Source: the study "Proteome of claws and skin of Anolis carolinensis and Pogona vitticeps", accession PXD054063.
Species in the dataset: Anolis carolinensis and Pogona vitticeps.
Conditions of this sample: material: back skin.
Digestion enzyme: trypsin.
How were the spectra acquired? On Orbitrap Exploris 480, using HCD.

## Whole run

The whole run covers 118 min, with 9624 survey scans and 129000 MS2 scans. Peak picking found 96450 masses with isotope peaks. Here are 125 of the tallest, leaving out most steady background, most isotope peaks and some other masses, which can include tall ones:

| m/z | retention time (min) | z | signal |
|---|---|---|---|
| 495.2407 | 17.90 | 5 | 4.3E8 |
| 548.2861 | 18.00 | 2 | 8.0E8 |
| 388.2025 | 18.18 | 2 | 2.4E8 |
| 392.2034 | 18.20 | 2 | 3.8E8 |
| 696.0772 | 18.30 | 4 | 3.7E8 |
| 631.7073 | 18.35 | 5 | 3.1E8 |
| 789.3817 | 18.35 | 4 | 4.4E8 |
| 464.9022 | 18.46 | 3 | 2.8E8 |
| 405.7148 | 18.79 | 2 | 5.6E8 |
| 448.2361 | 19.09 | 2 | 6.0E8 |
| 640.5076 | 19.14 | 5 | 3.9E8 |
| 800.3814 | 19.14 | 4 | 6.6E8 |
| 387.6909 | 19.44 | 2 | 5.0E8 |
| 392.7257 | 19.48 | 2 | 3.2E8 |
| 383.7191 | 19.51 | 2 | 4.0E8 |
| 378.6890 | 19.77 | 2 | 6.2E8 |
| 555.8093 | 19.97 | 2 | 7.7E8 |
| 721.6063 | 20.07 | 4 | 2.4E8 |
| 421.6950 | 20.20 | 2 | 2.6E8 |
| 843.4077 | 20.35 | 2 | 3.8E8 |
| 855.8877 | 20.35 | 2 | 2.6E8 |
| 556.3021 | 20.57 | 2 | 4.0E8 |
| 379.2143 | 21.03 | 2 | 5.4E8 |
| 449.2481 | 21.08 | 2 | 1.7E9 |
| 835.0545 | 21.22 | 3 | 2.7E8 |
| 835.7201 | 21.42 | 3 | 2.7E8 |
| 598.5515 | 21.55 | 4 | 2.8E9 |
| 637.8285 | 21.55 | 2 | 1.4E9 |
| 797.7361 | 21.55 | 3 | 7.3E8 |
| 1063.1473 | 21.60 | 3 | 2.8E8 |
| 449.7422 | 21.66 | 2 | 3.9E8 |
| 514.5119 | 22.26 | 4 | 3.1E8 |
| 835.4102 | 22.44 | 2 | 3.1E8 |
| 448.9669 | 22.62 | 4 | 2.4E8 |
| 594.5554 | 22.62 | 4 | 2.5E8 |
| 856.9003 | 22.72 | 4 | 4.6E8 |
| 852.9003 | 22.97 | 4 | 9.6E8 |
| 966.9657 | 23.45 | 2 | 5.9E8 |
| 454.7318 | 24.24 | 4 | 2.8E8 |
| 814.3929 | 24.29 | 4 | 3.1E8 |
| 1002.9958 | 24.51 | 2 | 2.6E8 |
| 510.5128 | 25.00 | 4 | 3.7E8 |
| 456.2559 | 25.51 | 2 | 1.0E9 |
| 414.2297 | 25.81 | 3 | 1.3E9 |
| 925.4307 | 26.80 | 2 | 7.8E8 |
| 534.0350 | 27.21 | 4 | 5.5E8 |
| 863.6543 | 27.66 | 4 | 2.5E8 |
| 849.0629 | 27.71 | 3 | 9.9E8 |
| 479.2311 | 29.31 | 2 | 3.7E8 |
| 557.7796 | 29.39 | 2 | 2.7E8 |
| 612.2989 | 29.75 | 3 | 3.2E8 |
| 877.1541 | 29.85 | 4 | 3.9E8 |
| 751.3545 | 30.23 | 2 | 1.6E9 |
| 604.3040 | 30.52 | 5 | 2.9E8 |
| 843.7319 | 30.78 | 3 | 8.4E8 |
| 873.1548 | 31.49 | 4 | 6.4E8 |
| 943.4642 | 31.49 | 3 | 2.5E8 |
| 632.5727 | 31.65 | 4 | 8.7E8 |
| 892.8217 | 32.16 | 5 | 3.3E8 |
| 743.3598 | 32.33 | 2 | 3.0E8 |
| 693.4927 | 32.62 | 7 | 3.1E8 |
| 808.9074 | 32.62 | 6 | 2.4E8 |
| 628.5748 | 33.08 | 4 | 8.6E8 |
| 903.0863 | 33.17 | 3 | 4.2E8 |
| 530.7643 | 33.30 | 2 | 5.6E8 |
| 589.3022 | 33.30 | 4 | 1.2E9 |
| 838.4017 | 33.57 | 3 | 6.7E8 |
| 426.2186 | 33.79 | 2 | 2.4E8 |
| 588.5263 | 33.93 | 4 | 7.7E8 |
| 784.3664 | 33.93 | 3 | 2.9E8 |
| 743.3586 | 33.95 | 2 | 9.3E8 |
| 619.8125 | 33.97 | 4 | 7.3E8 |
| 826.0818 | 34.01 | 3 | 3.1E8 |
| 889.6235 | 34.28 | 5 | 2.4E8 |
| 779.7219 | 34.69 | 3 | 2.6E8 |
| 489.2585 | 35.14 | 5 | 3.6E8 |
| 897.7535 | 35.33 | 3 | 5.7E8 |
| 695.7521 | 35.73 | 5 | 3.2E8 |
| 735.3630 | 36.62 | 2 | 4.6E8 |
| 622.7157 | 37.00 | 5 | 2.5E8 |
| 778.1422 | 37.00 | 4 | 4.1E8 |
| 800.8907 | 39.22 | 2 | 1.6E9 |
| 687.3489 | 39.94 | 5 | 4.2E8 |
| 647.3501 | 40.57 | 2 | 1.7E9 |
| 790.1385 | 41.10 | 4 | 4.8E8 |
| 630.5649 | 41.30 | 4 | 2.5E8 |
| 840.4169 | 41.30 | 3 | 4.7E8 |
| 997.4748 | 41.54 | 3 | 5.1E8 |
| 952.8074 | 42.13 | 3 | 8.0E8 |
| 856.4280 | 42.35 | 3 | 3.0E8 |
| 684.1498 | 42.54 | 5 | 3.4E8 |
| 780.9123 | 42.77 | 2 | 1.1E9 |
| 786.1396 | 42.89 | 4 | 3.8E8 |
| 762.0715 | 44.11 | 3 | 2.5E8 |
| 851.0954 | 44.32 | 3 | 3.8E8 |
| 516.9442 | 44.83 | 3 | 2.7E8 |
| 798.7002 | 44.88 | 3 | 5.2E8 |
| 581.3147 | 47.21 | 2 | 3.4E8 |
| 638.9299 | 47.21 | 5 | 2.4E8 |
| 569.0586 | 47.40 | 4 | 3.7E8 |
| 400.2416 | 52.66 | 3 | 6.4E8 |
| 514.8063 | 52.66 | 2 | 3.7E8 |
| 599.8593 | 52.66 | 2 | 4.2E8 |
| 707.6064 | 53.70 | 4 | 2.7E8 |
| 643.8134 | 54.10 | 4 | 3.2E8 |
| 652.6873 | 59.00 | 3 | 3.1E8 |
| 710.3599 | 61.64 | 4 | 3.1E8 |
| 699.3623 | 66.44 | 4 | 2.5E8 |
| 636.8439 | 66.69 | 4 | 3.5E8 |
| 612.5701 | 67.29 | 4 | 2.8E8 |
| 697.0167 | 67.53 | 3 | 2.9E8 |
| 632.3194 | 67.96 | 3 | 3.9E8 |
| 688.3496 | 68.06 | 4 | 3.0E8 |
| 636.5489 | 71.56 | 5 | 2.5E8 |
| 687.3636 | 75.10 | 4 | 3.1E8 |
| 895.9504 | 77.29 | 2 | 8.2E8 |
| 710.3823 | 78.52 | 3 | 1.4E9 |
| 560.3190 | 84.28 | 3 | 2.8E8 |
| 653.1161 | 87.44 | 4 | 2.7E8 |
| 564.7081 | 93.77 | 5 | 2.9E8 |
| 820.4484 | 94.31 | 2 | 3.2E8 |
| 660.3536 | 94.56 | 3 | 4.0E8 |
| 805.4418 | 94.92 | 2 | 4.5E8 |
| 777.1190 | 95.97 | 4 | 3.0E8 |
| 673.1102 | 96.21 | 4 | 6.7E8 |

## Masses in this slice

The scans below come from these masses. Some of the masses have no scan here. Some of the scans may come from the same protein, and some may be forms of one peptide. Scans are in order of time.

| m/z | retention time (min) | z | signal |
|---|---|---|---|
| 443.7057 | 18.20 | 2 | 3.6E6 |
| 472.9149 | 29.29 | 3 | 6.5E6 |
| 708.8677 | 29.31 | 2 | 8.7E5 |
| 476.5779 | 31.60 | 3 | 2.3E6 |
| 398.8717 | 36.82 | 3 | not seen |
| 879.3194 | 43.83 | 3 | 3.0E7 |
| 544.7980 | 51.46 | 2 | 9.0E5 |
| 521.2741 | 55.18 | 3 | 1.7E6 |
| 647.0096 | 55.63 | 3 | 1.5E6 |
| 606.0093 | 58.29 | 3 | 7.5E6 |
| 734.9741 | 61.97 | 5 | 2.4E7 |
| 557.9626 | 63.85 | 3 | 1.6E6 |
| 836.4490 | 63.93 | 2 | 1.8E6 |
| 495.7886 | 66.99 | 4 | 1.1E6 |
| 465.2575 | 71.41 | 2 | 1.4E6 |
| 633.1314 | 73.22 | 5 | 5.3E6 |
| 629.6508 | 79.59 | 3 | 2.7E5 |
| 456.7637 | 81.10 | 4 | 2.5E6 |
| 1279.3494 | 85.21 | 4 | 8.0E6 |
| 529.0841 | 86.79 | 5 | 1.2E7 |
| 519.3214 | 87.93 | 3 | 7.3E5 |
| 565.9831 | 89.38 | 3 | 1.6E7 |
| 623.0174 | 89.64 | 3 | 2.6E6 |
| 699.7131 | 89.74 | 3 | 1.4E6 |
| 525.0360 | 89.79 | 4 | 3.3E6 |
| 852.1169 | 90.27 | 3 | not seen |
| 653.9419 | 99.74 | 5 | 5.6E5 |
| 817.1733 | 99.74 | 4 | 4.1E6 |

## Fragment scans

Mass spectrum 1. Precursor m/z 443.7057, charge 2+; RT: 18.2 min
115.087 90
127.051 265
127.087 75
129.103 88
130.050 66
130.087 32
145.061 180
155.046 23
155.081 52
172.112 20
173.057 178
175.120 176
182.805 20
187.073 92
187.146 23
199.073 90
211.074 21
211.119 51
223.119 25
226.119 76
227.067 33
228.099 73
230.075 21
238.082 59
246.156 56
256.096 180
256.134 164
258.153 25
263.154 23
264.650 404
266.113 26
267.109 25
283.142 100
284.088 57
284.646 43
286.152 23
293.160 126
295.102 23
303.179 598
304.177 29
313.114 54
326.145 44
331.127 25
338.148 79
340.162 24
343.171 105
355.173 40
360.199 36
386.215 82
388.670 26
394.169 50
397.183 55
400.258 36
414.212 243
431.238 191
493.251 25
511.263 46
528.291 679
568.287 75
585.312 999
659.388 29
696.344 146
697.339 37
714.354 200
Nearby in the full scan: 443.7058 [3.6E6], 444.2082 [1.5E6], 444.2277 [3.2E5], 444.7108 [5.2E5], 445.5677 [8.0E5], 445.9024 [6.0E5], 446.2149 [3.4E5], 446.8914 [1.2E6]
Shortlist:
1) EGDGPGAAGR (prob. 65%)
2) EGDGGPAAGR (prob. 10%)
Two adjacent residues could be the other way round.
Fragment ions (top candidate): y7 585.312; y6 528.291; y3 303.179; y6++ 264.650; y5-NH3 414.212; y5 431.238; internal GD-CO 145.061; internal GD 173.057; y1 175.120; y6-NH3++ 256.134; y7++ 293.160; internal GPGA 283.142; b2 187.073; internal PGA 226.119; internal GP-CO 127.087; y7-NH3 568.287; b3-H2O 284.088; internal GP 155.081; y6-NH3 511.263; y7-NH3++ 284.646; y3-NH3 286.152

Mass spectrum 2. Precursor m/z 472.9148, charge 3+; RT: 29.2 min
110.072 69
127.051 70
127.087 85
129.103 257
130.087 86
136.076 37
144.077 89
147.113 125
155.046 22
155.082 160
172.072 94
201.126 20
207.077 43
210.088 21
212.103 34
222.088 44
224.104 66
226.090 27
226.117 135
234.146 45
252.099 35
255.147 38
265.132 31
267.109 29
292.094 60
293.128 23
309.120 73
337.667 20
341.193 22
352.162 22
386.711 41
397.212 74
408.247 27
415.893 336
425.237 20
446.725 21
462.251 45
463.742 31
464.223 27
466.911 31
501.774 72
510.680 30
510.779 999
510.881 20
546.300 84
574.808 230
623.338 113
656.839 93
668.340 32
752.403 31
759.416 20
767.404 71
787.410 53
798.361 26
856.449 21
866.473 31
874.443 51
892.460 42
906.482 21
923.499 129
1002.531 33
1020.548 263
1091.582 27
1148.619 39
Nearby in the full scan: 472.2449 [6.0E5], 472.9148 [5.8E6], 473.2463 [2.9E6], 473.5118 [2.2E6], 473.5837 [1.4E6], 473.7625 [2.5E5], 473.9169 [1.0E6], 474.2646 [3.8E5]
Shortlist:
1) NGPGAPGVVRDYSK (prob. 99%)
Fragment ions: y9++ 510.779; y12+++ 415.893; y9 1020.548; y1-H2O 129.103; y11++ 574.808; internal GP 155.082; internal PGA 226.117; y8 923.499; y1 147.113; y12++ 623.338; b2 172.072; a2 144.077; y1-NH3 130.087; internal GP-CO 127.087; y10++ 546.300; y3 397.212; b4-NH3 309.120; y9-H2O++ 501.774; y6 767.404; y2 234.146; y8++ 462.251; y11 1148.619; imm Y 136.076; b3-NH3 252.099; internal GPG 212.103; b11-H2O 1002.531; y5 668.340; y7 866.473; precursor-H2O+++ 466.911; y10 1091.582; b2-NH3 155.046; y8-NH3 906.482

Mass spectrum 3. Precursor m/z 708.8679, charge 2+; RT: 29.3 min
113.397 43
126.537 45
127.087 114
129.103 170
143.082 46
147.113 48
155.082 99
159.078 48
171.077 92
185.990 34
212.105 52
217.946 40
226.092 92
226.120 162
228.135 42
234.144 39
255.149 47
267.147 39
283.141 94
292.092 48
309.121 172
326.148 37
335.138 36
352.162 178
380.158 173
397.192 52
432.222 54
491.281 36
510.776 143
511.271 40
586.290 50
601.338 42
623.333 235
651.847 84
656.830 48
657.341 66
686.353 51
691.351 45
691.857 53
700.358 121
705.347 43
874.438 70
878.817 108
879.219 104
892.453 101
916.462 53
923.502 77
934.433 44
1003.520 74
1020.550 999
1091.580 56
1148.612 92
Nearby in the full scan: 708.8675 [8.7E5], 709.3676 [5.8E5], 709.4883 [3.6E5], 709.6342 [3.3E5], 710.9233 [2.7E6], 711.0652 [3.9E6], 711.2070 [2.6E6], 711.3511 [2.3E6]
The same neutral mass as scan 2, at another charge and at about the same time. The peaks in common include that scan's y1, y2, y8, y9, y9++, y10, y11 and y12++.
Shortlist:
1) NGPGAPGVVRDYSK (prob. 99%)
Fragment ions: y9 1020.550; y12++ 623.333; b5-NH3 380.158; b4-NH3 309.121; y1-H2O 129.103; internal PGA 226.120; y9++ 510.776; precursor-NH3++ 700.358; internal GP-CO 127.087; internal GP 155.082; internal GPGA 283.141; y11 1148.612; y13++ 651.847; y8 923.502; y9-NH3 1003.520; y10 1091.580; internal GPG 212.105; y1 147.113; y2 234.144; b4 326.148

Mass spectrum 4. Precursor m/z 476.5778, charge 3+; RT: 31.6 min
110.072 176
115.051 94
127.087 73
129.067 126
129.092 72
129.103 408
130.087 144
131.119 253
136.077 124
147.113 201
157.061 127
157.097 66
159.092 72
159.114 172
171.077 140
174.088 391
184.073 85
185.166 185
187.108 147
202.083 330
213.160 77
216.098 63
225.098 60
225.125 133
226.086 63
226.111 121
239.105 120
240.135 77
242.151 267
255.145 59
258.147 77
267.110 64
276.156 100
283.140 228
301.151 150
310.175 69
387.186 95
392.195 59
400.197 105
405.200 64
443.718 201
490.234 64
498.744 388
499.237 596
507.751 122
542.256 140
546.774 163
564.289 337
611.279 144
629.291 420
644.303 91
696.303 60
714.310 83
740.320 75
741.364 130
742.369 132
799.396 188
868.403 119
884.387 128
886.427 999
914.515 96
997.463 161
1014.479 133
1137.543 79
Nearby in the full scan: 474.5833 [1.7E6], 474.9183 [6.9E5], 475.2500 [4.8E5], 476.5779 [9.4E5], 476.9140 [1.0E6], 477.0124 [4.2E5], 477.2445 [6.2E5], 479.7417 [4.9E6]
Shortlist:
1) NSVLQSGLSHEEK (prob. 99%)
Fragment ions: y8 886.427; y9-NH3++ 499.237; y5 629.291; y1-H2O 129.103; a2 174.088; y9-H2O++ 498.744; y10++ 564.289; b2 202.083; internal LQ 242.151; b3-H2O 283.140; y1 147.113; y8++ 443.718; y7 799.396; internal VL-CO 185.166; imm H 110.072; internal SV-CO 159.114; y9-NH3 997.463; b3 301.151; internal SV 187.108; y1-NH3 130.087; y5-H2O 611.279; y4 542.256; y9 1014.479; y6 742.369; y9++ 507.751; y7++ 400.197; y2 276.156; y3-H2O 387.186; b2-H2O 184.073; y2-H2O 258.147; internal VL 213.160; internal HE 267.110; y3 405.200; internal QS 216.098; internal SH 225.098

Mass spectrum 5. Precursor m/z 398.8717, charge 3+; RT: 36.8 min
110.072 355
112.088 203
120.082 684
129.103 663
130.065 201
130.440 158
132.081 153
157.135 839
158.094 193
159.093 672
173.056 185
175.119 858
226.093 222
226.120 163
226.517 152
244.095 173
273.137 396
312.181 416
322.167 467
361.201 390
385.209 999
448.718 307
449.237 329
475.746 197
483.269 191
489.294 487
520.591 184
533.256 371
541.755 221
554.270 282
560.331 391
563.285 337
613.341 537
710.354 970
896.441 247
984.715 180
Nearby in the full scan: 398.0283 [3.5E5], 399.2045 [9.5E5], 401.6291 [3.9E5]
Shortlist:
1) LANWFNHHR (prob. 95%)
Fragment ions: y5 710.354; y1 175.119; a2 157.135; imm F 120.082; imm W 159.093; y2 312.181; imm H 110.072; y4 563.285; y3 449.237; y6++ 448.718; y6 896.441; imm R-NH3 112.088; y1-NH3 158.094

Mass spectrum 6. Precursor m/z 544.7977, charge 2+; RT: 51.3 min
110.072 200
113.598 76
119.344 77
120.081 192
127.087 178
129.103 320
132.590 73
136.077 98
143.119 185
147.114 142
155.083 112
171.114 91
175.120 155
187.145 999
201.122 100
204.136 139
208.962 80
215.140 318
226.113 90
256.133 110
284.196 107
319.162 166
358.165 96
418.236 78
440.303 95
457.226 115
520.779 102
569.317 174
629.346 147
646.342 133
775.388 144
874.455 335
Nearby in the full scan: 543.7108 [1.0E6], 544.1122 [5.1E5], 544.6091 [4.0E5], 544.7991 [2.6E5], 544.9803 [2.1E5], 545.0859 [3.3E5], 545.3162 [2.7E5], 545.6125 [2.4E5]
Shortlist:
1) TIVEEVVDGK (prob. 99%)
Fragment ions: a2 187.145; y8 874.455; y1-H2O 129.103; b2 215.140; y3 319.162; y7 775.388; y1 147.114; y2 204.136; y6 646.342; internal VEE 358.165; y4 418.236

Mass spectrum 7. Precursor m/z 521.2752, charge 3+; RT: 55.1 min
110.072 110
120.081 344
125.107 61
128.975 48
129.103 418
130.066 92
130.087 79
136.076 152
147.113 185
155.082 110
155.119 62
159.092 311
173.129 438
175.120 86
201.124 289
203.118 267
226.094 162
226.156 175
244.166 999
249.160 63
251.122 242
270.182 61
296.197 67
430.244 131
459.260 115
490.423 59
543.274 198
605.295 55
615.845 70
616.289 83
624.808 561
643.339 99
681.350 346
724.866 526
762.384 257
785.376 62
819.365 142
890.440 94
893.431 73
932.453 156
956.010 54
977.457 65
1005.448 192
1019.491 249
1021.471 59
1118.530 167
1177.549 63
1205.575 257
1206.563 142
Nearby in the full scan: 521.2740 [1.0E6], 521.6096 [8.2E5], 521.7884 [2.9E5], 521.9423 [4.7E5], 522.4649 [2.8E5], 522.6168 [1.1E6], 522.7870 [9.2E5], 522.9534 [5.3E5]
Shortlist:
1) LSIYGRSPEEWPK (prob. 99%)
Fragment ions: y2 244.166; y10++ 624.808; y12++ 724.866; a2 173.129; y1-H2O 129.103; y11++ 681.350; imm W 159.092; b2 201.124; y9++ 543.274; y1 147.113; y2-H2O 226.156; imm Y 136.076; y3 430.244; b4-H2O 459.260; y10-NH3++ 616.289; y1-NH3 130.087; b3-H2O 296.197

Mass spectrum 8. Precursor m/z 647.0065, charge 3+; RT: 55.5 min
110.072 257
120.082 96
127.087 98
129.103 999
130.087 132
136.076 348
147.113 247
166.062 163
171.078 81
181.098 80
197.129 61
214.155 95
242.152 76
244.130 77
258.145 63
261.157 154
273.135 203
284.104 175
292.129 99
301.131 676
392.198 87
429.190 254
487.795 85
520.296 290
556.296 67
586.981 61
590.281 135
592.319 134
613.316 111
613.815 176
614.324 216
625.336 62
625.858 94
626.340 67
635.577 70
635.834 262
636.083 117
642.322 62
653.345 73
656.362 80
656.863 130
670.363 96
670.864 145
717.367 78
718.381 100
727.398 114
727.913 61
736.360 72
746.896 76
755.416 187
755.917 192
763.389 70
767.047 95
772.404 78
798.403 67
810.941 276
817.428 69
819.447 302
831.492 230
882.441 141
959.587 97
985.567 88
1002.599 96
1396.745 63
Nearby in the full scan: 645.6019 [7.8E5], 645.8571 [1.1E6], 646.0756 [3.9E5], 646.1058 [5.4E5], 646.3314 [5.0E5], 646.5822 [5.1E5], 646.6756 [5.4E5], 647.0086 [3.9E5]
Shortlist:
1) YHQIIEDLRHQIMNK selected as M+1 (prob. 99%)
Fragment ions: y1-H2O 129.103; b2 301.131; imm Y 136.076; y13++ 819.447; y8++ 520.296; y13-NH3++ 810.941; imm H 110.072; b3 429.190; y1 147.113; a2 273.135; y12++ iso1 755.917; y12++ 755.416; y2 261.157; y14+++ 592.319; y1-NH3 130.087; internal QI-CO 214.155; y3 392.198; b11++ 717.367; y2-NH3 244.130; internal QI 242.152; b10++ 653.345; y11 1396.745

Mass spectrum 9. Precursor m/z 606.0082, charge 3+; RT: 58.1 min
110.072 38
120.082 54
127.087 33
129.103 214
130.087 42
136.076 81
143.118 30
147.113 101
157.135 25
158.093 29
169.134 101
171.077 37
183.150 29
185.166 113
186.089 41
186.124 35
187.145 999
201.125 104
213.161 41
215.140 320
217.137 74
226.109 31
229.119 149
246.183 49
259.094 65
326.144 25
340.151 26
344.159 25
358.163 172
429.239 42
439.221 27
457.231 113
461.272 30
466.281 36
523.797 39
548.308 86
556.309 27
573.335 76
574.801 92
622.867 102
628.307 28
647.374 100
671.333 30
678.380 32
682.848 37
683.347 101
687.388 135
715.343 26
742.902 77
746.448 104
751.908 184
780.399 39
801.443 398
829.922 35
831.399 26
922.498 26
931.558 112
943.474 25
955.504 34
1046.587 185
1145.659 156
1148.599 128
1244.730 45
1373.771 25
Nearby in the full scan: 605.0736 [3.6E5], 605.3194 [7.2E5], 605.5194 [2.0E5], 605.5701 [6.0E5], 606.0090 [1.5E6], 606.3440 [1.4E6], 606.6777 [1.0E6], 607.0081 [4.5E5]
Against scan 6, the neutral mass is about 727.42 Da heavier. Recurring here: scan 6's b2 and y1. Moved by the same mass: that scan's y2 to 931.558 (y9 here), y3 to 1046.587 (y10 here), y4 to 1145.659 (y11 here), y6 to 1373.771 (y13 here).
Shortlist:
1) TIVEEVVDGKVVSSQVK (prob. 99%)
Fragment ions: a2 187.145; y15++ 801.443; b2 215.140; y1-H2O 129.103; y10 1046.587; y14++ 751.908; internal VEE 358.163; y11 1145.659; internal VE 229.119; y13++ 687.388; internal IV-CO 185.166; internal VEEV 457.231; y9 931.558; y7 746.448; internal VE-CO 201.125; y12++ 622.867; y1 147.113; y6 647.374; y5 548.308; y14-H2O++ 742.902; y11++ 573.335; internal EE 259.094; y2 246.183; y12 1244.730; y1-NH3 130.087; internal IV 213.161; y10++ 523.797; y9++ 466.281; internal GK 186.124; b13++ 678.380; y4 461.272; internal VEE-H2O 340.151; y13 1373.771

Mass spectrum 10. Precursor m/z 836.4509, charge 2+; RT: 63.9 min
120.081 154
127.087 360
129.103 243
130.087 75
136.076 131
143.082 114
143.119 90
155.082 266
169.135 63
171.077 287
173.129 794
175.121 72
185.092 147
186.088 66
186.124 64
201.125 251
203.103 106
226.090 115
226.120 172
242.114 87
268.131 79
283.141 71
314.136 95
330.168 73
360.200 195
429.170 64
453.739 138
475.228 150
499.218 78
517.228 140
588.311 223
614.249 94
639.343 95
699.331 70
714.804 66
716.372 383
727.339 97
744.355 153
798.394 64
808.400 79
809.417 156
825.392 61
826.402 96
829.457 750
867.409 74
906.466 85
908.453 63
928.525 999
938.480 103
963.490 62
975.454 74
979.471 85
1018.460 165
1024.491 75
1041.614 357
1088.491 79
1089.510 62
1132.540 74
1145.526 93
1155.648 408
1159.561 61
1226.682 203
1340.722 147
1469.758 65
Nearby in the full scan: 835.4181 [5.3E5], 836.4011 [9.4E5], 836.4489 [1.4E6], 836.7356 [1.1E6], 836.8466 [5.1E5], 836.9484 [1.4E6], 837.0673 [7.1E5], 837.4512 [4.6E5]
Shortlist:
1) TTENANIVLQIDNAR (prob. 90%)
Fragment ions: y8 928.525; y7 829.457; y10 1155.648; y6 716.372; y9 1041.614; y5 588.311; y11 1226.682; y3 360.200; b7 744.355; y4 475.228; b2-H2O 185.092; y12 1340.722; b5 517.228; b2 203.103; b8-NH3 826.402; b3-H2O 314.136; b6-NH3 614.249; b5-H2O 499.218; y1 175.121; internal NA 186.088; y13 1469.758

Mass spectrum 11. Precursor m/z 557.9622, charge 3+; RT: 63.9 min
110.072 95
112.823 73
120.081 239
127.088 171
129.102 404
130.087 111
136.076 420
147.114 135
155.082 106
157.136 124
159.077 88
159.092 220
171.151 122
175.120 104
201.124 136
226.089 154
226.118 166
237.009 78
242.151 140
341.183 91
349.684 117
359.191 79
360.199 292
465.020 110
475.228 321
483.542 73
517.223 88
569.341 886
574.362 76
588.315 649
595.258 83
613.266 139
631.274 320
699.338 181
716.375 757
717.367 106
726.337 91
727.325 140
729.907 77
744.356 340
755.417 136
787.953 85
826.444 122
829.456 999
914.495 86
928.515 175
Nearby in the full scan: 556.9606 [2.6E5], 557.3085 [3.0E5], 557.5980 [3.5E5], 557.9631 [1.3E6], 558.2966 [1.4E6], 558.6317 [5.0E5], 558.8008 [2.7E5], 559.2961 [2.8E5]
Same neutral mass as scan 10, at another charge and at about the same time. Shared peaks include that scan's b7, y1, y3, y4, y5, y6, y7 and y8.
Shortlist:
1) TTENANIVLQIDNAR (prob. 99%)
Fragment ions: y7 829.456; y6 716.375; y5 588.315; b7 744.356; y4 475.228; b6 631.274; y3 360.199; y6-NH3 699.338; y8 928.515; internal LQ 242.151; b7-NH3 727.325; b6-H2O 613.266; y6-H2O++ 349.684; y1 175.120; b7-H2O 726.337; b5 517.223

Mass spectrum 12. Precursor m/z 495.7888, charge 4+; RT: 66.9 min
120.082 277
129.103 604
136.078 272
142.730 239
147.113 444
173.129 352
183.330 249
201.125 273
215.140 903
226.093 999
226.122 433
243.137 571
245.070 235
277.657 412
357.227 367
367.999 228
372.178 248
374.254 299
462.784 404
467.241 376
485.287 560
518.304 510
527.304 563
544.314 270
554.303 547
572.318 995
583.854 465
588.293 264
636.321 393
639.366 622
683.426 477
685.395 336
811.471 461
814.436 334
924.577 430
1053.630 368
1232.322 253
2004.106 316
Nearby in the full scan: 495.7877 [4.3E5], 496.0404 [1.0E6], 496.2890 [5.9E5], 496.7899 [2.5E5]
Shortlist:
1) RSLQSLEIELQSHLAKK (prob. 99%)
Fragment ions: b5 572.318; internal LE-CO 215.140; y11-H2O++ 639.366; y1-H2O 129.103; internal LE 243.137; y9++ 527.304; b4 485.287; b5-H2O 554.303; y9-H2O++ 518.304; y6 683.426; y10++ 583.854; y7 811.471; y1 147.113; y8 924.577; b5-H2O++ 277.657; y8++ 462.784; b3 357.227; internal SL-CO 173.129; b6 685.395; b7 814.436; internal SL 201.125; internal EIE 372.178

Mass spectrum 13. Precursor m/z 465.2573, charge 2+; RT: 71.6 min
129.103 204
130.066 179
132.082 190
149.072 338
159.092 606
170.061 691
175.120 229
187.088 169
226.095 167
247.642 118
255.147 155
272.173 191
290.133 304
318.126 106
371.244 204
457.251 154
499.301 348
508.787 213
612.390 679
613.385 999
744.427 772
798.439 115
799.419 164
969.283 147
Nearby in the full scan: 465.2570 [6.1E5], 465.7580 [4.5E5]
Shortlist:
1) WMIQVPR (prob. 99%)
Fragment ions: y5 612.390; imm W 159.092; y4 499.301; a2 290.133; y1 175.120; y3 371.244; y2 272.173; y2-NH3 255.147; b2 318.126

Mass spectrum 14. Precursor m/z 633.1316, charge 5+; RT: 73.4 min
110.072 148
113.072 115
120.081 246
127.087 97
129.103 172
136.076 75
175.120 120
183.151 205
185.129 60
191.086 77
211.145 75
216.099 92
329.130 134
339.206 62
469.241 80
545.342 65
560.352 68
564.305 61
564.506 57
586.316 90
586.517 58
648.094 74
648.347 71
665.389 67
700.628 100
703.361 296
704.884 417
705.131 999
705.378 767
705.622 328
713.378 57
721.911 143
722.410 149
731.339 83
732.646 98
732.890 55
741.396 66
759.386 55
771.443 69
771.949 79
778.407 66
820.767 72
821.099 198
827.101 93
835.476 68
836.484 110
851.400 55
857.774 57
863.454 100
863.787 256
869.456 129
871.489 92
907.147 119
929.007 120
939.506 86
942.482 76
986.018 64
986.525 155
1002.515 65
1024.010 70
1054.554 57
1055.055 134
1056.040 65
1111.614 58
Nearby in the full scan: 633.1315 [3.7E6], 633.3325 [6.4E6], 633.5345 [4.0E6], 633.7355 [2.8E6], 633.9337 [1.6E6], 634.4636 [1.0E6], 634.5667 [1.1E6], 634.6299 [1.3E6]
Shortlist:
1) MSQPLQQQIHDDAGAVNSARNELIELKR (prob. 90%)
Fragment ions: y19+++ 703.361; y12++ iso1 722.410; imm H 110.072; y12++ 721.911; b3-H2O 329.130; y1 175.120; y13++ iso1 771.949; a2 191.086; y13++ 771.443; y15++ 835.476; y4 545.342; y18++ 986.018; b16-H2O++ 851.400

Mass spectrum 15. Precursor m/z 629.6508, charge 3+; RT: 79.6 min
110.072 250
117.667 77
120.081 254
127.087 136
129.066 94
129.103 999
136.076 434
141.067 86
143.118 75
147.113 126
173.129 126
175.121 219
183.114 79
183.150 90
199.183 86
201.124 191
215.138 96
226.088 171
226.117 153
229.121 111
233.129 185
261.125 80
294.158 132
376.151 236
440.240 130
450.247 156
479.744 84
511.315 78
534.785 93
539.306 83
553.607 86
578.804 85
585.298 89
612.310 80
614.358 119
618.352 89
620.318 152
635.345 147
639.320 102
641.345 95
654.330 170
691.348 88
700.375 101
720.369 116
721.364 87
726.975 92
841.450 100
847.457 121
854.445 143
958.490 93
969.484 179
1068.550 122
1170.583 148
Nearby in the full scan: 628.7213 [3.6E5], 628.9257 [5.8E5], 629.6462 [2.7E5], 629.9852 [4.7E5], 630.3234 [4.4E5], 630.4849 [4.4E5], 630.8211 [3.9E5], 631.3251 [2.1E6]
Shortlist:
1) LDPYDLTVDSLDVHAGR selected as M+1 (prob. 99%)
Fragment ions: imm Y 136.076; imm H 110.072; internal DPY 376.151; y1 175.121; a2 201.124; y9 969.484; y6 654.330; y8 854.445; y4 440.240; y10 1068.550; b2 229.121; y10++ 534.785; y11++ 585.298; y5 539.306

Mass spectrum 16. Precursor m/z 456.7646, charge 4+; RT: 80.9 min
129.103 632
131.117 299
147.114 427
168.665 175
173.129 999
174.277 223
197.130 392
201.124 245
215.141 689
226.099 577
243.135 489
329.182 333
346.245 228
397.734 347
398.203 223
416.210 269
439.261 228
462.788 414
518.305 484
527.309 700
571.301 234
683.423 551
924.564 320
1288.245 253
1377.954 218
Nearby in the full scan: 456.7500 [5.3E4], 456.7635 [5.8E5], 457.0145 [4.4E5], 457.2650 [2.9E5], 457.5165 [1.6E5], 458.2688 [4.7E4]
Against scan 12, the neutral mass is about 156.10 Da lighter. Recurring here: scan 12's y1, y6, y8, y8++ and y9++. Moved by the same mass: scan 12's b3 to 201.124 (b2 here), b4 to 329.182 (b3 here), b5 to 416.210 (b4 here).
Shortlist:
1) SLQSLEIELQSHLAKK (prob. 99%)
Fragment ions: a2 173.129; y9++ 527.309; internal LE-CO 215.141; y1-H2O 129.103; y6 683.423; internal LE 243.135; y9-H2O++ 518.305; y1 147.114; y8++ 462.788; y7-NH3++ 397.734; b3 329.182; y8 924.564; b4 416.210; b2 201.124; y3 346.245; b4-H2O 398.203

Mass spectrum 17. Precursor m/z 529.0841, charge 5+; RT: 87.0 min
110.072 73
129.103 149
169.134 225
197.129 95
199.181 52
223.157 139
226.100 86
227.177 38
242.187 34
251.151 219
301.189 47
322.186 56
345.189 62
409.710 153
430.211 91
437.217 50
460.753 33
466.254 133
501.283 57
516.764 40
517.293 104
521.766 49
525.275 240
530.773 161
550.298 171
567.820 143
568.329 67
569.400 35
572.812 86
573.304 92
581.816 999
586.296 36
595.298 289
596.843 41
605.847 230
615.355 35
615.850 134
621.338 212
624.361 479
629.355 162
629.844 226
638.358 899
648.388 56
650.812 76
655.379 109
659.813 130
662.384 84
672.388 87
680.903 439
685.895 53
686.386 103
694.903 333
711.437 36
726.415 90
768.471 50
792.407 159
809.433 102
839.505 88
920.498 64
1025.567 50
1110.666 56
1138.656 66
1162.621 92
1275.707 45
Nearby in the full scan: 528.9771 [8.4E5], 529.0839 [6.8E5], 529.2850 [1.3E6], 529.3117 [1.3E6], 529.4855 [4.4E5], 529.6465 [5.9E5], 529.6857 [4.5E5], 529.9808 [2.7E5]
Shortlist: no peptide assigned

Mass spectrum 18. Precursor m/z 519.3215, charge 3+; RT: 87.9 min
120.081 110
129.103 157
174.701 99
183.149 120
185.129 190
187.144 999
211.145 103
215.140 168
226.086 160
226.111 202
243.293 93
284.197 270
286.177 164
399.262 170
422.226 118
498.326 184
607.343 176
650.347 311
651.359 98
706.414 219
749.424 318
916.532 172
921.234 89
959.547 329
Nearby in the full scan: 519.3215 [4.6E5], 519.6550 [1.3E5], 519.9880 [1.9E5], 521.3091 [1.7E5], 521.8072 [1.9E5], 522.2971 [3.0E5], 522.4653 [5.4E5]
Shortlist:
1) TIALVVPLVGK[+43.0058]SSTK (prob. 90%)
Fragment ions: a2 187.144; y9 959.547; y7 749.424; y6 650.347; internal ALV 284.197; internal IA 185.129; b5 498.326; b4 399.262; b2 215.140; b3 286.177; y1-H2O 129.103; internal PL-CO 183.149; y4 422.226; internal PL 211.145

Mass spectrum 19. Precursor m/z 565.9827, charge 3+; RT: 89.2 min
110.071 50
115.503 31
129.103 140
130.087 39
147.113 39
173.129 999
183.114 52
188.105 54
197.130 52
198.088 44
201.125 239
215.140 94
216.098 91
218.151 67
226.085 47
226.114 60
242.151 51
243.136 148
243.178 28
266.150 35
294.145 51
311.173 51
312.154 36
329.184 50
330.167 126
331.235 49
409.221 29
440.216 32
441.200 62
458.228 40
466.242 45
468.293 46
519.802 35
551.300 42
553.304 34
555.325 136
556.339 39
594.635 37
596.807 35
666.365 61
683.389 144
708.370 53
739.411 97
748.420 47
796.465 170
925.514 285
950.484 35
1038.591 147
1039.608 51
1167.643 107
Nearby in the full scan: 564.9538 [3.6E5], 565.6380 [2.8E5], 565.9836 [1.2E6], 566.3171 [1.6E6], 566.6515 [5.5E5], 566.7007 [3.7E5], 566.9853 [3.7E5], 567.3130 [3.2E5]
Compared with scan 16, this peptide measures about 128.10 Da lighter. Shared peaks include that scan's b2, b3 and y1. Shifted by that mass: that scan's y6 to 555.325 (y5 here), y8 to 796.465 (y7 here).
Shortlist:
1) SLQSLEIELQSHLAK (prob. 99%)
Fragment ions: a2 173.129; y8 925.514; b2 201.125; y7 796.465; internal LE 243.136; y9 1038.591; y6 683.389; y1-H2O 129.103; y5 555.325; internal SLE 330.167; y10 1167.643; y13-H2O++ 739.411; internal LE-CO 215.140; internal QS 216.098; y2 218.151; y6-NH3 666.365; internal QS-CO 188.105; b2-H2O 183.114; internal LQ 242.151; b3-H2O 311.173; imm H 110.071; b3 329.184; y3 331.235; y13++ 748.420; y4 468.293; internal LQSH 466.242; internal QS-H2O 198.088; internal QSLE 458.228; y1-NH3 130.087; y1 147.113; b3-NH3 312.154; y9++ 519.802; internal SHLA 409.221

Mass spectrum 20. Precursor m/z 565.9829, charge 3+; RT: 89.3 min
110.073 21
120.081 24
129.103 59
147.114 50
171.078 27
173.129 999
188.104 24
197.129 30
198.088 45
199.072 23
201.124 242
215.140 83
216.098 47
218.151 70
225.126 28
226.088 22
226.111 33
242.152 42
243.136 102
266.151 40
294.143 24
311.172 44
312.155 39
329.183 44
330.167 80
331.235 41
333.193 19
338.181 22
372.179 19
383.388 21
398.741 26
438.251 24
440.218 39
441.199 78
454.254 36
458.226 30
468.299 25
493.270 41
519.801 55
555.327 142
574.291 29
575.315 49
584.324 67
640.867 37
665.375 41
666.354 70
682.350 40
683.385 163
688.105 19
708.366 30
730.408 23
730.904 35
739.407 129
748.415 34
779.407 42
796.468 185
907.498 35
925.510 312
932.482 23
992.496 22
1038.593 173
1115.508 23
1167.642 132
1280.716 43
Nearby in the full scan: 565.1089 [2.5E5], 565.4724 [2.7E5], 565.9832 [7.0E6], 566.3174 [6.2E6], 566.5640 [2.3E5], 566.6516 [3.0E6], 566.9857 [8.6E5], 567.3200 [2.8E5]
The same precursor as scan 19 and at about the same time. The peaks in common include that scan's y5, y6, y7, y8, y9, y9++, y10 and y13++.
Shortlist:
1) SLQSLEIELQSHLAK (prob. 99%)
Fragment ions: a2 173.129; y8 925.510; b2 201.124; y7 796.468; y9 1038.593; y6 683.385; y5 555.327; y10 1167.642; y13-H2O++ 739.407; internal LE 243.136; internal LE-CO 215.140; internal SLE 330.167; y6-NH3 666.354; y2 218.151; y10++ 584.324; y1-H2O 129.103; y9++ 519.801; y1 147.114; y10-H2O++ 575.315; internal QS 216.098; internal QS-H2O 198.088; b3-H2O 311.172; b3 329.183; y11 1280.716; internal LQ 242.152; y3 331.235; y6-H2O 665.375; b3-NH3 312.155; y11++ 640.867; y8-H2O++ 454.254; b13-H2O++ 730.904; y8-H2O 907.498; y13++ 748.415; internal QSLE 458.226; internal LE-H2O 225.126; y7++ 398.741; y4 468.299; internal QS-CO 188.104; internal SHL 338.181; imm H 110.073; y6-H2O++ 333.193; internal EIE 372.179

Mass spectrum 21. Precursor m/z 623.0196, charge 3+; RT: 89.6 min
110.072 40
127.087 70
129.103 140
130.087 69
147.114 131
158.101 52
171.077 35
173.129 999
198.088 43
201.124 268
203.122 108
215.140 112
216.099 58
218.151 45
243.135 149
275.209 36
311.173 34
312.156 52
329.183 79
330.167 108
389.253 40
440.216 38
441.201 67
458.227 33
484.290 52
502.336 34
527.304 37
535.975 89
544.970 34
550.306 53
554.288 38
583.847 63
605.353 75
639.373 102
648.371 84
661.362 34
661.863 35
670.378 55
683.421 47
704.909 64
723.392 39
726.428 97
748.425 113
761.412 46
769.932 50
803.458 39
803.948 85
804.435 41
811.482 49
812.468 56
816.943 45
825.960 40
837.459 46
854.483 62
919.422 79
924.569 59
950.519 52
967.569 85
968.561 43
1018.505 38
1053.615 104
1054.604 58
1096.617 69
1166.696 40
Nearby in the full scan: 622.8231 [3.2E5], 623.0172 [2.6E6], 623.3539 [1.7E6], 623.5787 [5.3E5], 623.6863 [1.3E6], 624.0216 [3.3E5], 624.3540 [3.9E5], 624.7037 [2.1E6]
Shortlist: not identified

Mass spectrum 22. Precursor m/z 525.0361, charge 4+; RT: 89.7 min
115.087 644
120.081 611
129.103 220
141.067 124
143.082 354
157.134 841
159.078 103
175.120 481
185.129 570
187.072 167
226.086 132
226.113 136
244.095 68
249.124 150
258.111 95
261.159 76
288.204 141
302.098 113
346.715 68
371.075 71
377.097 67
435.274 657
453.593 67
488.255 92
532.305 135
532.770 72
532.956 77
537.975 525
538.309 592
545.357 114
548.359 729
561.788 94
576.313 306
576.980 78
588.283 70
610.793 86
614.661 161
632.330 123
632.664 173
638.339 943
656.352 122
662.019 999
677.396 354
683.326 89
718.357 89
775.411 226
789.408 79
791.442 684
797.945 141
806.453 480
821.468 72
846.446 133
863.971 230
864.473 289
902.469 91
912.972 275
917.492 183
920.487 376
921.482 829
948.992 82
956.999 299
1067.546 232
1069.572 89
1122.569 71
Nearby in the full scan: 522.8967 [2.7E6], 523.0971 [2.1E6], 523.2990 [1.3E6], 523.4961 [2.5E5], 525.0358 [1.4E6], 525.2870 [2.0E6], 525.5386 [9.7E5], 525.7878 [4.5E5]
Shortlist:
1) LAADDFRLKFENELFLR (prob. 99%)
Fragment ions: y16+++ 662.019; y15+++ 638.339; a2 157.134; y14++ 921.482; y4 548.359; y6 791.442; y3 435.274; internal AA-CO 115.087; imm F 120.081; y12+++ iso1 538.309; b2 185.129; y12+++ 537.975; y1 175.120; y12++ 806.453; y7 920.487; internal AA 143.082; y5 677.396; y13+++ 576.313; y15++ 956.999; y13++ iso1 864.473; y14-NH3++ 912.972; y8 1067.546; y13++ 863.971; internal AD 187.072; y14+++ 614.661; y12-NH3++ 797.945; y2 288.204; internal FRLK 545.357; internal ADD 302.098; internal AD-CO 159.078; internal AAD 258.111; b8 902.469; internal LF 261.159; internal EN 244.095

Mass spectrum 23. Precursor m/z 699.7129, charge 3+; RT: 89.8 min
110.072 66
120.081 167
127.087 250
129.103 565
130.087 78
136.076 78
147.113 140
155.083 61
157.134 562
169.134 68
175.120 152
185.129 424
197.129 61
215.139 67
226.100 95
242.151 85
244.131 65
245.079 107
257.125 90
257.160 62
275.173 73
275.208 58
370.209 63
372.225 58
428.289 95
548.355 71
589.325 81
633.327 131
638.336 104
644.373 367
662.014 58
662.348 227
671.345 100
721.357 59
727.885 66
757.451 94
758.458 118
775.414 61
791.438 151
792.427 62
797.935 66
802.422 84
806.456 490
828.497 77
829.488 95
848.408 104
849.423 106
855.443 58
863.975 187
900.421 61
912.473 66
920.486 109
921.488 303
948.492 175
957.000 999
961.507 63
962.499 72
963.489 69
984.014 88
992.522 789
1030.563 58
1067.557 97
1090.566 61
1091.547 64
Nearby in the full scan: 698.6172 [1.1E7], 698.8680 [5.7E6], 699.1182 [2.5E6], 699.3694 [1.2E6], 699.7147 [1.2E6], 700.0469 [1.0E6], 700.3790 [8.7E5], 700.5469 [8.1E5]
Same neutral mass as scan 22, in a different charge state and at about the same time. The peaks in common include scan 22's y7, y8, y12++, y13++, y14++, y15++, y15+++ and y16+++.
Shortlist:
1) LAADDFRLKFENELFLR (prob. 99%)
Fragment ions: y15++ 957.000; y16++ 992.522; a2 157.134; y12++ 806.456; b2 185.129; y14++ 921.488; y13++ 863.975; y15-NH3++ 948.492; imm F 120.081; y1 175.120; y6 791.438; y7 920.486; y15+++ 638.336; y8 1067.557; y16-NH3++ 984.014; b10++ 589.325; y4 548.355; y12-NH3++ 797.935; y14-H2O++ 912.473; y16+++ 662.014; b9 1030.563

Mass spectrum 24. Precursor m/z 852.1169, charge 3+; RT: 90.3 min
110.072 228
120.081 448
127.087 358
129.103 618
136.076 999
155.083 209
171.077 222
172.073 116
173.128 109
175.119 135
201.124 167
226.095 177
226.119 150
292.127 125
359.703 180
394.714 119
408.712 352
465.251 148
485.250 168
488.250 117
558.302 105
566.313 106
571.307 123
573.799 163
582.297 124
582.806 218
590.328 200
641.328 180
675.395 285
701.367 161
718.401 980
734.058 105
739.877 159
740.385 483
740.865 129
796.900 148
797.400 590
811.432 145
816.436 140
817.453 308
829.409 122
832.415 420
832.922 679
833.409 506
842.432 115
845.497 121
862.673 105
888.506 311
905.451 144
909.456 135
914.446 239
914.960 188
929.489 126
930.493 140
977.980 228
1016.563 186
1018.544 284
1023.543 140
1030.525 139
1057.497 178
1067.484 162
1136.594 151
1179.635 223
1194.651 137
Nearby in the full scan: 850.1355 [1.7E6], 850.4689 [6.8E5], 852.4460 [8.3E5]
Shortlist:
1) LSTLDEVISTSTQYQAVPK[+43.0058]FQR (prob. 35%)
Fragment ions: imm Y 136.076; y5 718.401; y14-H2O++ 833.409; b7-H2O 740.385; imm F 120.081; y7 888.506; y9 1179.635; y9++ 590.328; y8 1016.563; y5++ 359.703; b2 201.124; y5-NH3 701.367; y12-NH3++ 739.877; y1 175.119; y14++ 842.432; a2 173.128

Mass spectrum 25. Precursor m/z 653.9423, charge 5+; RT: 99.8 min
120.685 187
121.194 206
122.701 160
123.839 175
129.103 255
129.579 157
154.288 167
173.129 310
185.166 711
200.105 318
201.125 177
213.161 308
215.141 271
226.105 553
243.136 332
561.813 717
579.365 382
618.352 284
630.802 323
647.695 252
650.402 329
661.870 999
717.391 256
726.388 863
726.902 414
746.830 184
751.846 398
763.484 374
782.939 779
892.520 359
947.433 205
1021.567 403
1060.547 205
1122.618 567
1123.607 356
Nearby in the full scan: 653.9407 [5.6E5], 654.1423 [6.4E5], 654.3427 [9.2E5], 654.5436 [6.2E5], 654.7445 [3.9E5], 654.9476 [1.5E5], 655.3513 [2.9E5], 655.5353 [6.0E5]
Shortlist:
1) VLDDLTMNRSDLEAQLESLTEELAYLKR (prob. 90%)
Fragment ions: y11++ 661.870; y12++ 726.388; y13++ 782.939; y9++ 561.813; a2 185.166; y9 1122.618; y8 1021.567; y4 579.365; y6 763.484; y7 892.520; internal LE 243.136; y5 650.402; b11++ 630.802; internal AQ 200.105; internal SL-CO 173.129; b2 213.161; y10++ 618.352; internal LT 215.141; y12-H2O++ 717.391; internal SL 201.125

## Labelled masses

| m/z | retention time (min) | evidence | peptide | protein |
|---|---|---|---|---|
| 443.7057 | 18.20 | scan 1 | EGDGPGAAGR (uncertain) | - |
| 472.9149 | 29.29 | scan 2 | NGPGAPGVVRDYSK | Keratin, type I cytoskeletal 12-like (A0A6J0T2X2) (or a close relative) |
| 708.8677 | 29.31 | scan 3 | NGPGAPGVVRDYSK | Keratin, type I cytoskeletal 12-like (A0A6J0T2X2) (or a close relative) |
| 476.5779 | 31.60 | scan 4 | NSVLQSGLSHEEK | AMPD1 |
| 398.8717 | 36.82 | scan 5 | LANWFNHHR | AMPD1 |
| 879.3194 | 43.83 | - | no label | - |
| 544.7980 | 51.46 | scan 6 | TIVEEVVDGK | Keratin, type I cytoskeletal 12-like (A0A6J0T2X2) (or a close relative) |
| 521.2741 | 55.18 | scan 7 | LSIYGRSPEEWPK | AMPD1 |
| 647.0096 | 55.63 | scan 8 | YHQIIEDLRHQIMNK selected as M+1 | Keratin, type I cytoskeletal 12-like (A0A6J0T2X2) (or a close relative) |
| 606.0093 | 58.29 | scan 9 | TIVEEVVDGKVVSSQVK | Keratin, type I cytoskeletal 12-like (A0A6J0T2X2) (or a close relative) |
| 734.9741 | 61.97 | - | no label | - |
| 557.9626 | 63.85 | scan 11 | TTENANIVLQIDNAR | Keratin, type I cytoskeletal 12-like (A0A6J0T2X2) (or a close relative) |
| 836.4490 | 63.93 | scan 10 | TTENANIVLQIDNAR | Keratin, type I cytoskeletal 12-like (A0A6J0T2X2) (or a close relative) |
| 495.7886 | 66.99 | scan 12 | RSLQSLEIELQSHLAKK | Keratin, type I cytoskeletal 12-like (A0A6J0T2X2) (or a close relative) |
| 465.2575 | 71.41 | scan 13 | WMIQVPR | AMPD1 |
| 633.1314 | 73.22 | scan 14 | MSQPLQQQIHDDAGAVNSARNELIELKR | Keratin, type I cytoskeletal 12-like (A0A6J0T2X2) (or a close relative) |
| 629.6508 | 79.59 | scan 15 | LDPYDLTVDSLDVHAGR selected as M+1 | AMPD1 |
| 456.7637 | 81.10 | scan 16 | SLQSLEIELQSHLAKK | Keratin, type I cytoskeletal 12-like (A0A6J0T2X2) (or a close relative) |
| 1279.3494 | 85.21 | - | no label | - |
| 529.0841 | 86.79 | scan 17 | no label | - |
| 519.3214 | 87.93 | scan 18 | TIALVVPLVGK[+43.0058]SSTK | AMPD1 |
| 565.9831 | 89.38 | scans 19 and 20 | SLQSLEIELQSHLAK | Keratin, type I cytoskeletal 12-like (A0A6J0T2X2) (or a close relative) |
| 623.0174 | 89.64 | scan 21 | no label | - |
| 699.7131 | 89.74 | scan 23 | LAADDFRLKFENELFLR | Keratin, type I cytoskeletal 12-like (A0A6J0T2X2) (or a close relative) |
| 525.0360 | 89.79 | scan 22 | LAADDFRLKFENELFLR | Keratin, type I cytoskeletal 12-like (A0A6J0T2X2) (or a close relative) |
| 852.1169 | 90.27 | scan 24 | LSTLDEVISTSTQYQAVPK[+43.0058]FQR (only a guess) | AMPD1, if the peptide is right |
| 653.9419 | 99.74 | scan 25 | VLDDLTMNRSDLEAQLESLTEELAYLKR | Keratin, type I cytoskeletal 12-like (A0A6J0T2X2) (or a close relative) |
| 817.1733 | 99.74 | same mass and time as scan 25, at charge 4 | VLDDLTMNRSDLEAQLESLTEELAYLKR | Keratin, type I cytoskeletal 12-like (A0A6J0T2X2) (or a close relative) |

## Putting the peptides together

- Scans 2, 3, 6, 8, 9, 10, 11, 12, 14, 16, 19, 20, 22, 23 and 25: 11 peptides of Keratin, type I cytoskeletal 12-like (LOC110074904, A0A6J0T2X2). These scans cover residues 171-231, 244-271, 329-372 and 464-480 of its 488 residues.
- Scans 4, 5, 7, 13, 15 and 18: 6 peptides of AMP deaminase (AMPD1, A0A6J0SMJ4). These scans cover residues 104-118, 373-389, 449-470, 478-484 and 708-720 of its 770 residues. Scan 24 may belong here too.